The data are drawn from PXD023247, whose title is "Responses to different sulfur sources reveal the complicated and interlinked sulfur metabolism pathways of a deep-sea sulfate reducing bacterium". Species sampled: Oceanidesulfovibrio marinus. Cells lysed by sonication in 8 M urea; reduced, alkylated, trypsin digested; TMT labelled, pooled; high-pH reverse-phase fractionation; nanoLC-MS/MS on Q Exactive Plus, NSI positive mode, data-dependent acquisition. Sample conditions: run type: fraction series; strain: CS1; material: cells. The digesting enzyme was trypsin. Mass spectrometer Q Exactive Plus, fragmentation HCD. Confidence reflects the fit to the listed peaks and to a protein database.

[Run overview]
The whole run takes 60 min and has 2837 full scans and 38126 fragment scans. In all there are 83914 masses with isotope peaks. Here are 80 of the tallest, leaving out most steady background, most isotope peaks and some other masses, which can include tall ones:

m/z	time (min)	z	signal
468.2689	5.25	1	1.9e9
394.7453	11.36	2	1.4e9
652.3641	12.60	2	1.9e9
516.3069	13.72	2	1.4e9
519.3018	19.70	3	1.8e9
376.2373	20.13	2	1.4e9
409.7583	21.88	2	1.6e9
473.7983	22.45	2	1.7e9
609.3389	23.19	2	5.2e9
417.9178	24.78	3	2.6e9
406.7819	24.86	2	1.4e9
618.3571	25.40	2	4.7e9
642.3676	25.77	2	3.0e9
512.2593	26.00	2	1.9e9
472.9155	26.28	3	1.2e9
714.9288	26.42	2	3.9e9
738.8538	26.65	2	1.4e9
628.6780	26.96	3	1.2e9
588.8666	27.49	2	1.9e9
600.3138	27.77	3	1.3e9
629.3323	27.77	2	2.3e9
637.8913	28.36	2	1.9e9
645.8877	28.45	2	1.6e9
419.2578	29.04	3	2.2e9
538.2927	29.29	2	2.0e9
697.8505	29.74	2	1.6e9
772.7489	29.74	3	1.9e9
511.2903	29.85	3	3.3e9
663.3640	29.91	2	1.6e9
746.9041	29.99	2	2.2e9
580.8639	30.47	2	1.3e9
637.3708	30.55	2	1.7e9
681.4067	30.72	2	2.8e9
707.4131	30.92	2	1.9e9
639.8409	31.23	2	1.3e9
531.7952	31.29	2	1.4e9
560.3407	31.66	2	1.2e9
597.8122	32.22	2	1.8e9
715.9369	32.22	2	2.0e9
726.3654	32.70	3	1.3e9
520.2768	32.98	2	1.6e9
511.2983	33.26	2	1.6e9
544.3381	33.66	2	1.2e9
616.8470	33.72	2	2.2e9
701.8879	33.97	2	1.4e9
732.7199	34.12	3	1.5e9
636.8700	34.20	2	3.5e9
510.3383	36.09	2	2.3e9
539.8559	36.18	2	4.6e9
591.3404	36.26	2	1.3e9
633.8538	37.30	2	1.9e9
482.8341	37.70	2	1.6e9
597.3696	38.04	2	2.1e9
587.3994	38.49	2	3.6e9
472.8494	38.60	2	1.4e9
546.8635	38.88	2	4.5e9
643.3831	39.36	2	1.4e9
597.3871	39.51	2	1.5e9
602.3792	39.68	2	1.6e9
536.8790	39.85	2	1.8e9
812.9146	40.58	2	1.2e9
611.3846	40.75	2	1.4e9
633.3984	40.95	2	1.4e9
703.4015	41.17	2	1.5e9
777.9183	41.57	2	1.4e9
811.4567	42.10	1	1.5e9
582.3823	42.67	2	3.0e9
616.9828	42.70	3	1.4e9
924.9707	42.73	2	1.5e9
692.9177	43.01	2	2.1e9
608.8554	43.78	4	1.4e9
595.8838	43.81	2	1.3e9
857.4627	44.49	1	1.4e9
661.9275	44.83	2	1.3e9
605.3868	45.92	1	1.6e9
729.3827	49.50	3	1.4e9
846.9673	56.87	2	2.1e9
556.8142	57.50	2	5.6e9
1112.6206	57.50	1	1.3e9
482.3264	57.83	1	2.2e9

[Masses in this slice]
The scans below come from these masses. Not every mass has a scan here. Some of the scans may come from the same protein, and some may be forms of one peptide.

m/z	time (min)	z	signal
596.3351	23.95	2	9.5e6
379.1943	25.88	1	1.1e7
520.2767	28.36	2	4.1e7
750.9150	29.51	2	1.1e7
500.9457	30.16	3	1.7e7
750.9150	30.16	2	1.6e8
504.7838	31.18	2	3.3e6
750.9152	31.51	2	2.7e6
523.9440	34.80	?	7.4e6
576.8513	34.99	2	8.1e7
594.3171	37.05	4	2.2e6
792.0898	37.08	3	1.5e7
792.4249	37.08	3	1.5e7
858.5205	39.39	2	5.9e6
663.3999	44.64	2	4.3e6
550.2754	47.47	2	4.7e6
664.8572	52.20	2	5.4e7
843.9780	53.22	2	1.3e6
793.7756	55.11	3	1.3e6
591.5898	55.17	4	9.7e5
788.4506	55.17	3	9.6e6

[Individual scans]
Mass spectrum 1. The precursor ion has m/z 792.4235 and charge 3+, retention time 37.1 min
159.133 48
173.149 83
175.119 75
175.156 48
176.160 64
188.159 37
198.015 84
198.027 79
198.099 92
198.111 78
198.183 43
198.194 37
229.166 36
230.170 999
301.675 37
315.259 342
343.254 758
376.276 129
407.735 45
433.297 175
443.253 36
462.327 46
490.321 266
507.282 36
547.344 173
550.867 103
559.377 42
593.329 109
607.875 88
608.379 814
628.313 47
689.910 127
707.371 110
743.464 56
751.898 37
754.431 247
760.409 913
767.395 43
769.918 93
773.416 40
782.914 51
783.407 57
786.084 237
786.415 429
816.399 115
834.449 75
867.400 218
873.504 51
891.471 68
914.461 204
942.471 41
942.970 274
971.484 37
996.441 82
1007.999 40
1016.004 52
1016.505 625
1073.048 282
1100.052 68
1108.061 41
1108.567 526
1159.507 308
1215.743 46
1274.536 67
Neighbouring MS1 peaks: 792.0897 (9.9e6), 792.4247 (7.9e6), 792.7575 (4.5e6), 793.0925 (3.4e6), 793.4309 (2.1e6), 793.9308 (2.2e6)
Assignment: (+229.16)-IFGPVK(+229.16)DYEC(+57.02)NC(+57.02)GK(+229.16) at M+1, high
Labelled peaks: 376.28 y1, 433.30 y2, 593.33 y3, 707.37 y4, 867.40 y5, 996.44 y6, 1159.51 y7, 1274.54 y8, 816.40 y9^2, 914.46 y11^2, 942.97 y12^2, 1016.51 y13^2, 343.25 b1, 490.32 b2, 547.34 b3, 743.46 b5, 550.87 b6^2, 1215.74 b7, 608.38 b7^2, 689.91 b8^2, 754.43 b9^2, 834.45 b10^2, 891.47 b11^2, 971.48 b12^2, 1008.00 y13-NH3^2, 315.26 a1, 462.33 a2, 786.08 parent-H2O^3, 786.42 parent-NH3^3, 230.17 whole tag

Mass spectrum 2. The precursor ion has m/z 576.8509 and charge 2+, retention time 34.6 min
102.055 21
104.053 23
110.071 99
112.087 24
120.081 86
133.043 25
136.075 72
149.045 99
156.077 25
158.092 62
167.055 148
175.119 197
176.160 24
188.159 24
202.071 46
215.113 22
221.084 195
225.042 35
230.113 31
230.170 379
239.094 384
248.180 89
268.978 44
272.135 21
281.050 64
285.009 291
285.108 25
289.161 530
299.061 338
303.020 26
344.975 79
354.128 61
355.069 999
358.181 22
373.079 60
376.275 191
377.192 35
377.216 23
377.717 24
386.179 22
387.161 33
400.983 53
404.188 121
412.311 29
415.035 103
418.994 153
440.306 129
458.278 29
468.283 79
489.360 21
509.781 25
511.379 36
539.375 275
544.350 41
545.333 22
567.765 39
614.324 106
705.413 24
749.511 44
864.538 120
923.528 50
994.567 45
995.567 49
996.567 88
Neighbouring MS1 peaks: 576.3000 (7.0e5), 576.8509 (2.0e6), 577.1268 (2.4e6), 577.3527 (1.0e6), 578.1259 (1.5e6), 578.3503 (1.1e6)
Assignment: (+229.16)-PLVPLDGGR, high
Labelled peaks: 175.12 y1, 289.16 y3, 404.19 y4, 614.32 y6, 440.31 b2, 539.38 b3, 749.51 b5, 864.54 b6, 158.09 y1-NH3, 215.11 y2-NH3, 272.14 y3-NH3, 386.18 y4-H2O, 387.16 y4-NH3, 412.31 a2, 511.38 a3, 112.09 immonium R-NH3, 230.17 whole tag

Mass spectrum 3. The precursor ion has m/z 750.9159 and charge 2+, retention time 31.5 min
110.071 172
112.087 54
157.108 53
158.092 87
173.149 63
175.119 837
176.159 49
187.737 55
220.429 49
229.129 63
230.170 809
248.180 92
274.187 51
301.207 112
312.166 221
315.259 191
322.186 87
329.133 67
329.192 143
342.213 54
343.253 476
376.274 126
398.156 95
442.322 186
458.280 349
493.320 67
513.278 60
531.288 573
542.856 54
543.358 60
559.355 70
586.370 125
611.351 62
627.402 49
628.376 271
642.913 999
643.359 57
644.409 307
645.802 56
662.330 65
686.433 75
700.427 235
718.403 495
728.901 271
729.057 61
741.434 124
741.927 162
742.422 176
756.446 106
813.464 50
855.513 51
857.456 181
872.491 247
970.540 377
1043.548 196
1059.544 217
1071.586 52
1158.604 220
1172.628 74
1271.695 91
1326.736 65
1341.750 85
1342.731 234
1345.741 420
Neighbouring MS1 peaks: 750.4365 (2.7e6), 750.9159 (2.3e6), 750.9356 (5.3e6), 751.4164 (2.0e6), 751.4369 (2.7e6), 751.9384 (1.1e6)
Assignment: (+229.16)-LDGQLVDTTPGR, high
Labelled peaks: 175.12 y1, 329.19 y3, 531.29 y5, 1043.55 y10, 343.25 b1, 458.28 b2, 643.36 b4, 756.45 b5, 855.51 b6, 970.54 b7, 1071.59 b8, 1172.63 b9, 157.11 y1-H2O, 158.09 y1-NH3, 312.17 y3-NH3, 513.28 y5-H2O, 315.26 a1, 112.09 immonium R-NH3, 230.17 whole tag

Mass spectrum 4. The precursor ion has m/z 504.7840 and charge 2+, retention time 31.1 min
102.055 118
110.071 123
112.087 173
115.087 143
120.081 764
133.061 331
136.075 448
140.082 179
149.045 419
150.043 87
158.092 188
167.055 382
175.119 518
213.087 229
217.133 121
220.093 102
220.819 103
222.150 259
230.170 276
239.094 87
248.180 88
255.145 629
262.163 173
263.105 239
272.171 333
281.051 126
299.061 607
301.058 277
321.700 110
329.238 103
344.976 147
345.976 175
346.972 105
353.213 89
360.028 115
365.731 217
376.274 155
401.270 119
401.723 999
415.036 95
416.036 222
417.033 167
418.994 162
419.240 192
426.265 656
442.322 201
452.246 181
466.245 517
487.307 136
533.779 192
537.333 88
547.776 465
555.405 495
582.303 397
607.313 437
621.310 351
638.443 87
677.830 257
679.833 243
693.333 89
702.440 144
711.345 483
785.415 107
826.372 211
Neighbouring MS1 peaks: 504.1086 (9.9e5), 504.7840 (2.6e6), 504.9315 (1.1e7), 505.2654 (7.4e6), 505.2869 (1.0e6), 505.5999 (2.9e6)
Assignment: (+229.16)-VLLM(+15.99)SSN, medium
Labelled peaks: 133.06 y1, 220.09 y2, 329.24 b1, 442.32 b2, 555.41 b3, 702.44 b4, 638.44 b4-CH4SO, 230.17 whole tag

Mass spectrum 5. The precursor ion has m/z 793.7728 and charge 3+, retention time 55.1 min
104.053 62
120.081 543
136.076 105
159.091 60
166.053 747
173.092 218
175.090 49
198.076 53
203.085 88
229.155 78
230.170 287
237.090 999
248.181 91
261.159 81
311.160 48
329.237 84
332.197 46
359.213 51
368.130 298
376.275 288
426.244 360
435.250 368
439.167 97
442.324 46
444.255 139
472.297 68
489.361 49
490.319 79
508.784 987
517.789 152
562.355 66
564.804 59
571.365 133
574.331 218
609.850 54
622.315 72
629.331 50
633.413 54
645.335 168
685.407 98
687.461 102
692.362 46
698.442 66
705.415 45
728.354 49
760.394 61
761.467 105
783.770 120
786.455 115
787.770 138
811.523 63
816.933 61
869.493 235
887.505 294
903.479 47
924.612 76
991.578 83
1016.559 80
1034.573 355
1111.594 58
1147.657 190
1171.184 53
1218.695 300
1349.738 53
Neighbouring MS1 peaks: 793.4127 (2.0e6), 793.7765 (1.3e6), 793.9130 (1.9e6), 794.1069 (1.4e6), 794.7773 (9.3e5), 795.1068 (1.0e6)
Assignment: (+229.16)-VIAGQLLPDDVPFSAVNK(+229.16) and a calcium ion in place of two protons (+37.947 Da), position not fixed by the fragments, medium
Labelled peaks: 376.28 y1, 490.32 y2, 991.58 y7, 622.32 y9^2, 728.35 y11^2, 329.24 b1, 442.32 b2, 698.44 b5, 811.52 b6, 924.61 b7, 787.77 parent-H2O^3, 120.08 immonium F, 230.17 whole tag

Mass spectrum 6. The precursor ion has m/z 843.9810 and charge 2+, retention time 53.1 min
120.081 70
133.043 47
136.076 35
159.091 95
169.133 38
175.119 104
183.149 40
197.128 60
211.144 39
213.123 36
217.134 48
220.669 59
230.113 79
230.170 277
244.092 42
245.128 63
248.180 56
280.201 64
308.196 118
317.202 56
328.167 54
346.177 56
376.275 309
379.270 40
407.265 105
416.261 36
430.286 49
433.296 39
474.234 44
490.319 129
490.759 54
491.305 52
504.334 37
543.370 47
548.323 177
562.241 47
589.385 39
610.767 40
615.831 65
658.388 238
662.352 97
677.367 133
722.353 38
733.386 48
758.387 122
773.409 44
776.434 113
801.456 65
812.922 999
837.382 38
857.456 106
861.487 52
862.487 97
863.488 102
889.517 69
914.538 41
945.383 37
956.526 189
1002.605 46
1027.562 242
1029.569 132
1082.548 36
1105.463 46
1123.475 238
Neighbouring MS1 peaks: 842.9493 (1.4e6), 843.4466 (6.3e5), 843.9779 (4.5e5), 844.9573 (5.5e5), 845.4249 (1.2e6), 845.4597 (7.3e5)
Assignment: (+229.16)-SLLEELN(+0.98)LEQLR, high
Labelled peaks: 175.12 y1, 416.26 y3, 658.39 y5, 773.41 y6, 317.20 b1, 430.29 b2, 543.37 b3, 801.46 b5, 914.54 b6, 1029.57 b7, 677.37 y11-NH3^2, 230.17 whole tag

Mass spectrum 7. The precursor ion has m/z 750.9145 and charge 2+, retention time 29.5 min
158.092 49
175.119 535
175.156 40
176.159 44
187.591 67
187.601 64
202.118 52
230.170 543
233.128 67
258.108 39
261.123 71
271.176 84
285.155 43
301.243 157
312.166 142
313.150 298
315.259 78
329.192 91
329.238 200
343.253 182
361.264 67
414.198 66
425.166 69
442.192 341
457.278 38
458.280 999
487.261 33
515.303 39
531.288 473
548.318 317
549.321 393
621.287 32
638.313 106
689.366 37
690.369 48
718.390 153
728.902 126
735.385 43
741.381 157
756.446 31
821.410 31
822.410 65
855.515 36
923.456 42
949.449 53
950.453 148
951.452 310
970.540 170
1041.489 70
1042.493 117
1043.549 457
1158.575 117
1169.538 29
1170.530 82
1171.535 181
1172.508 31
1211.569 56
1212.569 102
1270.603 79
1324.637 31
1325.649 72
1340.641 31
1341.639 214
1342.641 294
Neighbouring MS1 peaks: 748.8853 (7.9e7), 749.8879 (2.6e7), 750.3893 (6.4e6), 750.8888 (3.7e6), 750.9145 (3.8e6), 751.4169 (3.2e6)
The same precursor as scan 3, but 2 min earlier. Recurring here: scan 3's b2, b5, b6, b7, y1, y3, y5 and y10.
Assignment: (+229.16)-LDGQLVDTTPGR, high
Labelled peaks: 175.12 y1, 329.19 y3, 531.29 y5, 1043.55 y10, 1158.58 y11, 343.25 b1, 458.28 b2, 515.30 b3, 756.45 b5, 855.52 b6, 970.54 b7, 158.09 y1-NH3, 312.17 y3-NH3, 315.26 a1, 414.20 DGQL internal, 230.17 whole tag

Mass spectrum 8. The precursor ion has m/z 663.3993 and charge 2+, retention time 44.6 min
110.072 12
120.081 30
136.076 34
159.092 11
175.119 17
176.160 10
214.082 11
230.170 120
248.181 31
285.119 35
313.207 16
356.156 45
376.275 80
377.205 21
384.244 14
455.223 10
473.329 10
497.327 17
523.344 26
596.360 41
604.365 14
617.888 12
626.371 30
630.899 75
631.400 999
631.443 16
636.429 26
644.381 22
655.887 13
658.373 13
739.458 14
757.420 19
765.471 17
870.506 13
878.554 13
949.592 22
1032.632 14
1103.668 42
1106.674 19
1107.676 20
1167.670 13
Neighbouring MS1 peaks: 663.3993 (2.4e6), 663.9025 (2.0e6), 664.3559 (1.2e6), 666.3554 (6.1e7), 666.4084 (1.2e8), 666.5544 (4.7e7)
Assignment: (+229.16)-M(+15.99)ALELFK(+229.16), fairly high
Labelled peaks: 376.28 y1, 523.34 y2, 636.43 y3, 765.47 y4, 878.55 y5, 949.59 y6, 377.21 b1, 384.24 b2-CH4SO, 497.33 b3-CH4SO, 626.37 b4-CH4SO, 739.46 b5-CH4SO, 631.40 parent-CH4SO^2, 120.08 immonium F, 230.17 whole tag

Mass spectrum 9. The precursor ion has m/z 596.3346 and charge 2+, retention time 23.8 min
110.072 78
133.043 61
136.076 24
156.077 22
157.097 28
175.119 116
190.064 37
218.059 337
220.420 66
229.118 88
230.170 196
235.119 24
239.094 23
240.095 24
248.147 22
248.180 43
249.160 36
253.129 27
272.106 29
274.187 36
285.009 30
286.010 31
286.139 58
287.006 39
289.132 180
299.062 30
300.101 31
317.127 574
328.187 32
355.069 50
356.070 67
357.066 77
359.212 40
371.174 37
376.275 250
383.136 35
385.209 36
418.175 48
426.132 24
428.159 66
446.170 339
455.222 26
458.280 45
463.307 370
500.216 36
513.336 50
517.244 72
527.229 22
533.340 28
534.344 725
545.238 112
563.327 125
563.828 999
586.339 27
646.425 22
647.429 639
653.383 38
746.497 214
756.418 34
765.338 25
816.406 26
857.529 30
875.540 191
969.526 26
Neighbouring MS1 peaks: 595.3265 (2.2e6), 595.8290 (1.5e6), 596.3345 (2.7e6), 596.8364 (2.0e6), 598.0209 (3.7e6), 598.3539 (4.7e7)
Assignment: C(+57.02)GVEVIASK(+229.16), high
Labelled peaks: 376.28 y1, 463.31 y2, 534.34 y3, 647.43 y4, 746.50 y5, 875.54 y6, 218.06 b2, 317.13 b3, 446.17 b4, 545.24 b5, 857.53 y6-H2O, 428.16 b4-H2O, 527.23 b5-H2O, 133.04 a1, 190.06 a2, 289.13 a3, 418.18 a4, 517.24 a5, 157.10 GV internal, 229.12 VE internal, 286.14 GVE internal, 328.19 VEV internal, 385.21 GVEV internal, 230.17 whole tag

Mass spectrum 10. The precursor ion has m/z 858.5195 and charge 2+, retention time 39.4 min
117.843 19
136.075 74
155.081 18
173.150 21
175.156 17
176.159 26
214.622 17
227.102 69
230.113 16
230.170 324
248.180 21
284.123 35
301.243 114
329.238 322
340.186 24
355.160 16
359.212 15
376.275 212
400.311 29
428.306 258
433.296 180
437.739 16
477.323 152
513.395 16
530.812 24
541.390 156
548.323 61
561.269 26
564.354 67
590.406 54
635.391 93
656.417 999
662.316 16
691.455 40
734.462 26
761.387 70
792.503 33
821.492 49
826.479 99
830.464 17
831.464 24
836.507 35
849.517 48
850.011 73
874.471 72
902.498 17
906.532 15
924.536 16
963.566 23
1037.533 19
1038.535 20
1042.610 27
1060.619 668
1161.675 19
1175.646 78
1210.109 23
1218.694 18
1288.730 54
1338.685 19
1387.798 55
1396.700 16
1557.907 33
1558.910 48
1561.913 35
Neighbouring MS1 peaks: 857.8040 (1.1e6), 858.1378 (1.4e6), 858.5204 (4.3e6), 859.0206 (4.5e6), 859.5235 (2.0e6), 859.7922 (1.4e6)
Assignment: (+229.16)-VVLDPGNTTLTK(+229.16), high
Labelled peaks: 376.28 y1, 477.32 y2, 590.41 y3, 691.46 y4, 792.50 y5, 963.57 y7, 1060.62 y8, 530.81 y8^2, 1175.65 y9, 1288.73 y10, 1387.80 y11, 329.24 b1, 428.31 b2, 541.39 b3, 656.42 b4, 924.54 b7, 1042.61 y8-H2O, 301.24 a1, 400.31 a2, 513.40 a3, 849.52 parent-H2O^2, 850.01 parent-NH3^2, 155.08 PG internal, 230.17 whole tag

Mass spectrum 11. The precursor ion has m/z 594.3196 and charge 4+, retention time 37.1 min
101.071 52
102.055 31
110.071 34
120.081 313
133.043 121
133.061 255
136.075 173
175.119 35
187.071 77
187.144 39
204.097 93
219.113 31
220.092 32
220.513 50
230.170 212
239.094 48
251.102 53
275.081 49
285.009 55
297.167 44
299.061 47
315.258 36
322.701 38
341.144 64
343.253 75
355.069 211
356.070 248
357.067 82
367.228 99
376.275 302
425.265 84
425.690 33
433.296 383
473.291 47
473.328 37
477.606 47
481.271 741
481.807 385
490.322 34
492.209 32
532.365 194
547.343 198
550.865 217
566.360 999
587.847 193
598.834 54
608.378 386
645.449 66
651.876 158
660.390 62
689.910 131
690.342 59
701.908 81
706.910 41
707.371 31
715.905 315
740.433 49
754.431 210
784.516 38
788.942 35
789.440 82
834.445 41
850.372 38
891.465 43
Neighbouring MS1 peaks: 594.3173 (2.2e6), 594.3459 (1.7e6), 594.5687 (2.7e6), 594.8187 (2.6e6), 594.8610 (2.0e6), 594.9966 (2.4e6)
Assignment: (+229.16)-IFGPVK(+229.16)DYEC(+57.02)NC(+57.02)GK(+229.16), high
Labelled peaks: 376.28 y1, 433.30 y2, 297.17 y3^2, 707.37 y4, 343.25 b1, 490.32 b2, 547.34 b3, 550.87 b6^2, 608.38 b7^2, 689.91 b8^2, 754.43 b9^2, 834.45 b10^2, 891.47 b11^2, 690.34 y4-NH3, 850.37 y5-NH3, 425.69 y5-NH3^2, 315.26 a1, 102.06 immonium E, 120.08 immonium F, 133.04 immonium C(cam), 136.08 immonium Y, 230.17 whole tag

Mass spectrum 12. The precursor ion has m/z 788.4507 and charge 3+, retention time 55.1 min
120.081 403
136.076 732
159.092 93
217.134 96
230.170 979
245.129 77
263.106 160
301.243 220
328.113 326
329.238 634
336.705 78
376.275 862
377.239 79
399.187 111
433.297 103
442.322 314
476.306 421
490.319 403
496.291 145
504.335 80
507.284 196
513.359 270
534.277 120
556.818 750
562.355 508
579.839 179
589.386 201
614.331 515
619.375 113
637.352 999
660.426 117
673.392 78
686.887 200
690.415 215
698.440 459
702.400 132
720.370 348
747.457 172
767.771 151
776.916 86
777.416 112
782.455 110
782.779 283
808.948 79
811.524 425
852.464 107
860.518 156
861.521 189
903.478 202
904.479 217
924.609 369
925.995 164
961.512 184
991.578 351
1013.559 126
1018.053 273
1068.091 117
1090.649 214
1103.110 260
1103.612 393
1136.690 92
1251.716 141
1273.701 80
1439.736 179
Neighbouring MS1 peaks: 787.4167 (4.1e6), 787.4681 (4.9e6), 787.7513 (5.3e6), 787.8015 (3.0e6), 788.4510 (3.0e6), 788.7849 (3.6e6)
Assignment: (+229.16)-VIAGQLLPDDVPFSAVNK(+229.16) with a sodium ion in place of a proton (+21.982 Da) (unlocalised), fairly high
Labelled peaks: 376.28 y1, 490.32 y2, 589.39 y3, 660.43 y4, 747.46 y5, 991.58 y7, 496.29 y7^2, 1090.65 y8, 614.33 y9^2, 1439.74 y11, 720.37 y11^2, 776.92 y12^2, 926.00 y15^2, 961.51 y16^2, 1018.05 y17^2, 329.24 b1, 442.32 b2, 513.36 b3, 698.44 b5, 811.52 b6, 924.61 b7, 1136.69 b9, 1273.70 b10, 301.24 a1, 782.78 parent-NH3^3, 217.13 PF-CO internal, 245.13 PF internal, 120.08 immonium F, 230.17 whole tag, 777.42 y12^2 isotope

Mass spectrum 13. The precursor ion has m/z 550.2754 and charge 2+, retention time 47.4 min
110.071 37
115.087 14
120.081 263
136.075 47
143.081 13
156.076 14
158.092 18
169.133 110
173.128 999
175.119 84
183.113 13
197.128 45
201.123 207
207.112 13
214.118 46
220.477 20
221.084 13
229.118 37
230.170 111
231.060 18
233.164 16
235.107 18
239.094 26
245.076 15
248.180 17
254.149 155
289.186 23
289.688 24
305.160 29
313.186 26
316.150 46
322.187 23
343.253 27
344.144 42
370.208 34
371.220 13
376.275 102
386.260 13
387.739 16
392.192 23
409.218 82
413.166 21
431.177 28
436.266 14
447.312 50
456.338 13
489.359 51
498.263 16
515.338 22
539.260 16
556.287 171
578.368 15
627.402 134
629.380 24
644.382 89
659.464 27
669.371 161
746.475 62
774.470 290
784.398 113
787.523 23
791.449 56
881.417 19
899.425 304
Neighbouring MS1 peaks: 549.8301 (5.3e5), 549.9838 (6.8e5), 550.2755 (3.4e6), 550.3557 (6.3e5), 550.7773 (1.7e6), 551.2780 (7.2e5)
Assignment: SLDDLFSFR, high
Labelled peaks: 175.12 y1, 322.19 y2, 409.22 y3, 556.29 y4, 669.37 y5, 784.40 y6, 899.43 y7, 201.12 b2, 316.15 b3, 431.18 b4, 158.09 y1-NH3, 305.16 y2-NH3, 392.19 y3-NH3, 539.26 y4-NH3, 881.42 y7-H2O, 183.11 b2-H2O, 413.17 b4-H2O, 173.13 a2, 207.11 FS-CO internal, 229.12 LD internal, 231.06 DD internal, 235.11 FS internal, 344.14 LDD internal, 120.08 immonium F

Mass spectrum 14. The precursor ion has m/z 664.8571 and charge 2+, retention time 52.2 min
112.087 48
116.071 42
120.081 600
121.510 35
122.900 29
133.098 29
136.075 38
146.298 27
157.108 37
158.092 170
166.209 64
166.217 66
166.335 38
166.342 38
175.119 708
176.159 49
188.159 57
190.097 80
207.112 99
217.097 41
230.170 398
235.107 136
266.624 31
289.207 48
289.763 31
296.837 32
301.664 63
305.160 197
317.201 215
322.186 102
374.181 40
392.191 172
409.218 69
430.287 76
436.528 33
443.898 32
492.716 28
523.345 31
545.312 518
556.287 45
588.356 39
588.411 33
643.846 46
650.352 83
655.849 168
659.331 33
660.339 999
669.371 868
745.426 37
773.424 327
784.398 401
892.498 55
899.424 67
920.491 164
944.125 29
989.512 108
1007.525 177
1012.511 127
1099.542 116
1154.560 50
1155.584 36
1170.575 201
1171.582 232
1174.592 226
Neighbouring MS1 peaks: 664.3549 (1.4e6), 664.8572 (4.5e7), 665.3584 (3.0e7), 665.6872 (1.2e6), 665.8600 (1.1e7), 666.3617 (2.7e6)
Against scan 13, the neutral mass is about 229.16 Da heavier. The peaks in common include scan 13's y1, y2, y3, y4, y5, y6 and y7. Shifted by that mass: scan 13's b2 to 430.29, b3 to 545.31, b4 to 660.34.
Assignment: (+229.16)-SLDDLFSFR, high
Labelled peaks: 175.12 y1, 322.19 y2, 409.22 y3, 556.29 y4, 669.37 y5, 784.40 y6, 899.42 y7, 1012.51 y8, 317.20 b1, 430.29 b2, 545.31 b3, 660.34 b4, 773.42 b5, 920.49 b6, 1007.53 b7, 157.11 y1-H2O, 158.09 y1-NH3, 305.16 y2-NH3, 392.19 y3-NH3, 989.51 b7-H2O, 289.21 a1, 745.43 a5, 892.50 a6, 655.85 parent-H2O^2, 207.11 FS-CO internal, 217.10 FS-H2O internal, 235.11 FS internal, 112.09 immonium R-NH3, 120.08 immonium F, 230.17 whole tag

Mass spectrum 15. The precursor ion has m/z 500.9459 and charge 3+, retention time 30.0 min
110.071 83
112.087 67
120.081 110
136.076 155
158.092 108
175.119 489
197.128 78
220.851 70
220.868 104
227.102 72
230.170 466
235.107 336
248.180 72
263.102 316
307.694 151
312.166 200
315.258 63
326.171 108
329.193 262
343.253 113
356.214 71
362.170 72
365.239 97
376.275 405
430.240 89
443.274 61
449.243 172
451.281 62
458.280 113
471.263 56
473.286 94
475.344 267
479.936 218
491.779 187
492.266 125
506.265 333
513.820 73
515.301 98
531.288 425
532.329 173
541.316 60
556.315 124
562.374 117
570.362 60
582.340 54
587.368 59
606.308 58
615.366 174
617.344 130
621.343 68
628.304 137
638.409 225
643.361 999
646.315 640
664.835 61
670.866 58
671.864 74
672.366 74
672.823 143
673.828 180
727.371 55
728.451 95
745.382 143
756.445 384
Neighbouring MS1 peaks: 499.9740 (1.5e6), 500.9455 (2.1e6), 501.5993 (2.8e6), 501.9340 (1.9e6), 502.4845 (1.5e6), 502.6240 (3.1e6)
Same neutral mass as scan 3, in a different charge state, but 2 min earlier. Recurring here: scan 3's b1, b2, b4, b5, y1, y3 and y5.
Assignment: (+229.16)-LDGQLVDTTPGR, high
Labelled peaks: 175.12 y1, 329.19 y3, 430.24 y4, 531.29 y5, 646.32 y6, 745.38 y7, 343.25 b1, 458.28 b2, 515.30 b3, 643.36 b4, 756.45 b5, 158.09 y1-NH3, 312.17 y3-NH3, 628.30 y6-H2O, 727.37 y7-H2O, 315.26 a1, 615.37 a4, 728.45 a5, 112.09 immonium R-NH3, 230.17 whole tag

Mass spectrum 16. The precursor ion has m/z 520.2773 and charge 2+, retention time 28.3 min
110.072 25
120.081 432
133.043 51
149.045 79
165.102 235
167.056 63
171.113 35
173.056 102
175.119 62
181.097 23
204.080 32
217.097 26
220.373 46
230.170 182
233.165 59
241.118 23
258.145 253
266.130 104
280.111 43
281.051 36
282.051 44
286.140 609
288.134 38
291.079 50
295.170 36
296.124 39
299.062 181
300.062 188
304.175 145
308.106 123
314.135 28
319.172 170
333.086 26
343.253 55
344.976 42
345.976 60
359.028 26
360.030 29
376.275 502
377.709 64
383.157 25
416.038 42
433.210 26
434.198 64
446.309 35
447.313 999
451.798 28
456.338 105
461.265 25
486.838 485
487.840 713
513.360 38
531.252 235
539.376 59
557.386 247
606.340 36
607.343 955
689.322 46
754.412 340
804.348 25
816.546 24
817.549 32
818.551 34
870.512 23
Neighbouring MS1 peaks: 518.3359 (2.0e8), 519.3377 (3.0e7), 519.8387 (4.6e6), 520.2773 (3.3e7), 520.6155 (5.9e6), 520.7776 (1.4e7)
Assignment: DGLFC(+57.02)AK(+229.16), fairly high
Labelled peaks: 376.28 y1, 447.31 y2, 607.34 y3, 754.41 y4, 377.71 y4^2, 173.06 b2, 286.14 b3, 433.21 b4, 258.15 a3, 171.11 GL internal, 280.11 FC(+57.02)-CO internal, 308.11 FC(+57.02) internal, 120.08 immonium F, 133.04 immonium C(cam), 230.17 whole tag

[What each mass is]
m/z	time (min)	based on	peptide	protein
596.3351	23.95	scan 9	C(+57.02)GVEVIASK(+229.16)	rpoC
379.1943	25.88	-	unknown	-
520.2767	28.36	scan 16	DGLFC(+57.02)AK(+229.16)	rpoC
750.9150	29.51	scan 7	(+229.16)-LDGQLVDTTPGR	rpoC
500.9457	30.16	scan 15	(+229.16)-LDGQLVDTTPGR	rpoC
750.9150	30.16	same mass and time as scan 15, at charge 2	(+229.16)-LDGQLVDTTPGR	rpoC
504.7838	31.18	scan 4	(+229.16)-VLLM(+15.99)SSN (uncertain)	rpoC, if the peptide is right
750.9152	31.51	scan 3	(+229.16)-LDGQLVDTTPGR	rpoC
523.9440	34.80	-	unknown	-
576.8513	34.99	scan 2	(+229.16)-PLVPLDGGR	rpoC
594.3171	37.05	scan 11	(+229.16)-IFGPVK(+229.16)DYEC(+57.02)NC(+57.02)GK(+229.16)	rpoC
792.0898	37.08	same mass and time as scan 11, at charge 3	(+229.16)-IFGPVK(+229.16)DYEC(+57.02)NC(+57.02)GK(+229.16)	rpoC
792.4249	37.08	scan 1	(+229.16)-IFGPVK(+229.16)DYEC(+57.02)NC(+57.02)GK(+229.16) at M+1	rpoC
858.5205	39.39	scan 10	(+229.16)-VVLDPGNTTLTK(+229.16)	rpoC
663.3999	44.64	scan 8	(+229.16)-M(+15.99)ALELFK(+229.16)	rpoC
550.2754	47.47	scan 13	SLDDLFSFR	rpoC
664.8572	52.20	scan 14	(+229.16)-SLDDLFSFR	rpoC
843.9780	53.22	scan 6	(+229.16)-SLLEELN(+0.98)LEQLR	rpoC
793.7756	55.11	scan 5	(+229.16)-VIAGQLLPDDVPFSAVNK(+229.16) + a calcium ion in place of two protons (+37.947 Da) (site open) (uncertain)	rpoC, if the peptide is right
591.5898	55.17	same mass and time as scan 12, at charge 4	(+229.16)-VIAGQLLPDDVPFSAVNK(+229.16) plus a sodium ion in place of a proton (+21.982 Da), site not determined	rpoC
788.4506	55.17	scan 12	(+229.16)-VIAGQLLPDDVPFSAVNK(+229.16) + a sodium ion in place of a proton (+21.982 Da) (site open)	rpoC

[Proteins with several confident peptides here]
- Scans 1, 2, 3, 6, 7, 8, 9, 10, 11, 12, 13, 14, 15 and 16: 10 peptides of DNA-directed RNA polymerase subunit beta' (rpoC, A0A6P1ZI03). These scans cover residues 2-10, 59-79, 93-101, 150-161, 193-204, 257-265, 378-384 and 558-587 of its 1384 residues. Scans 4 and 5 may belong here too.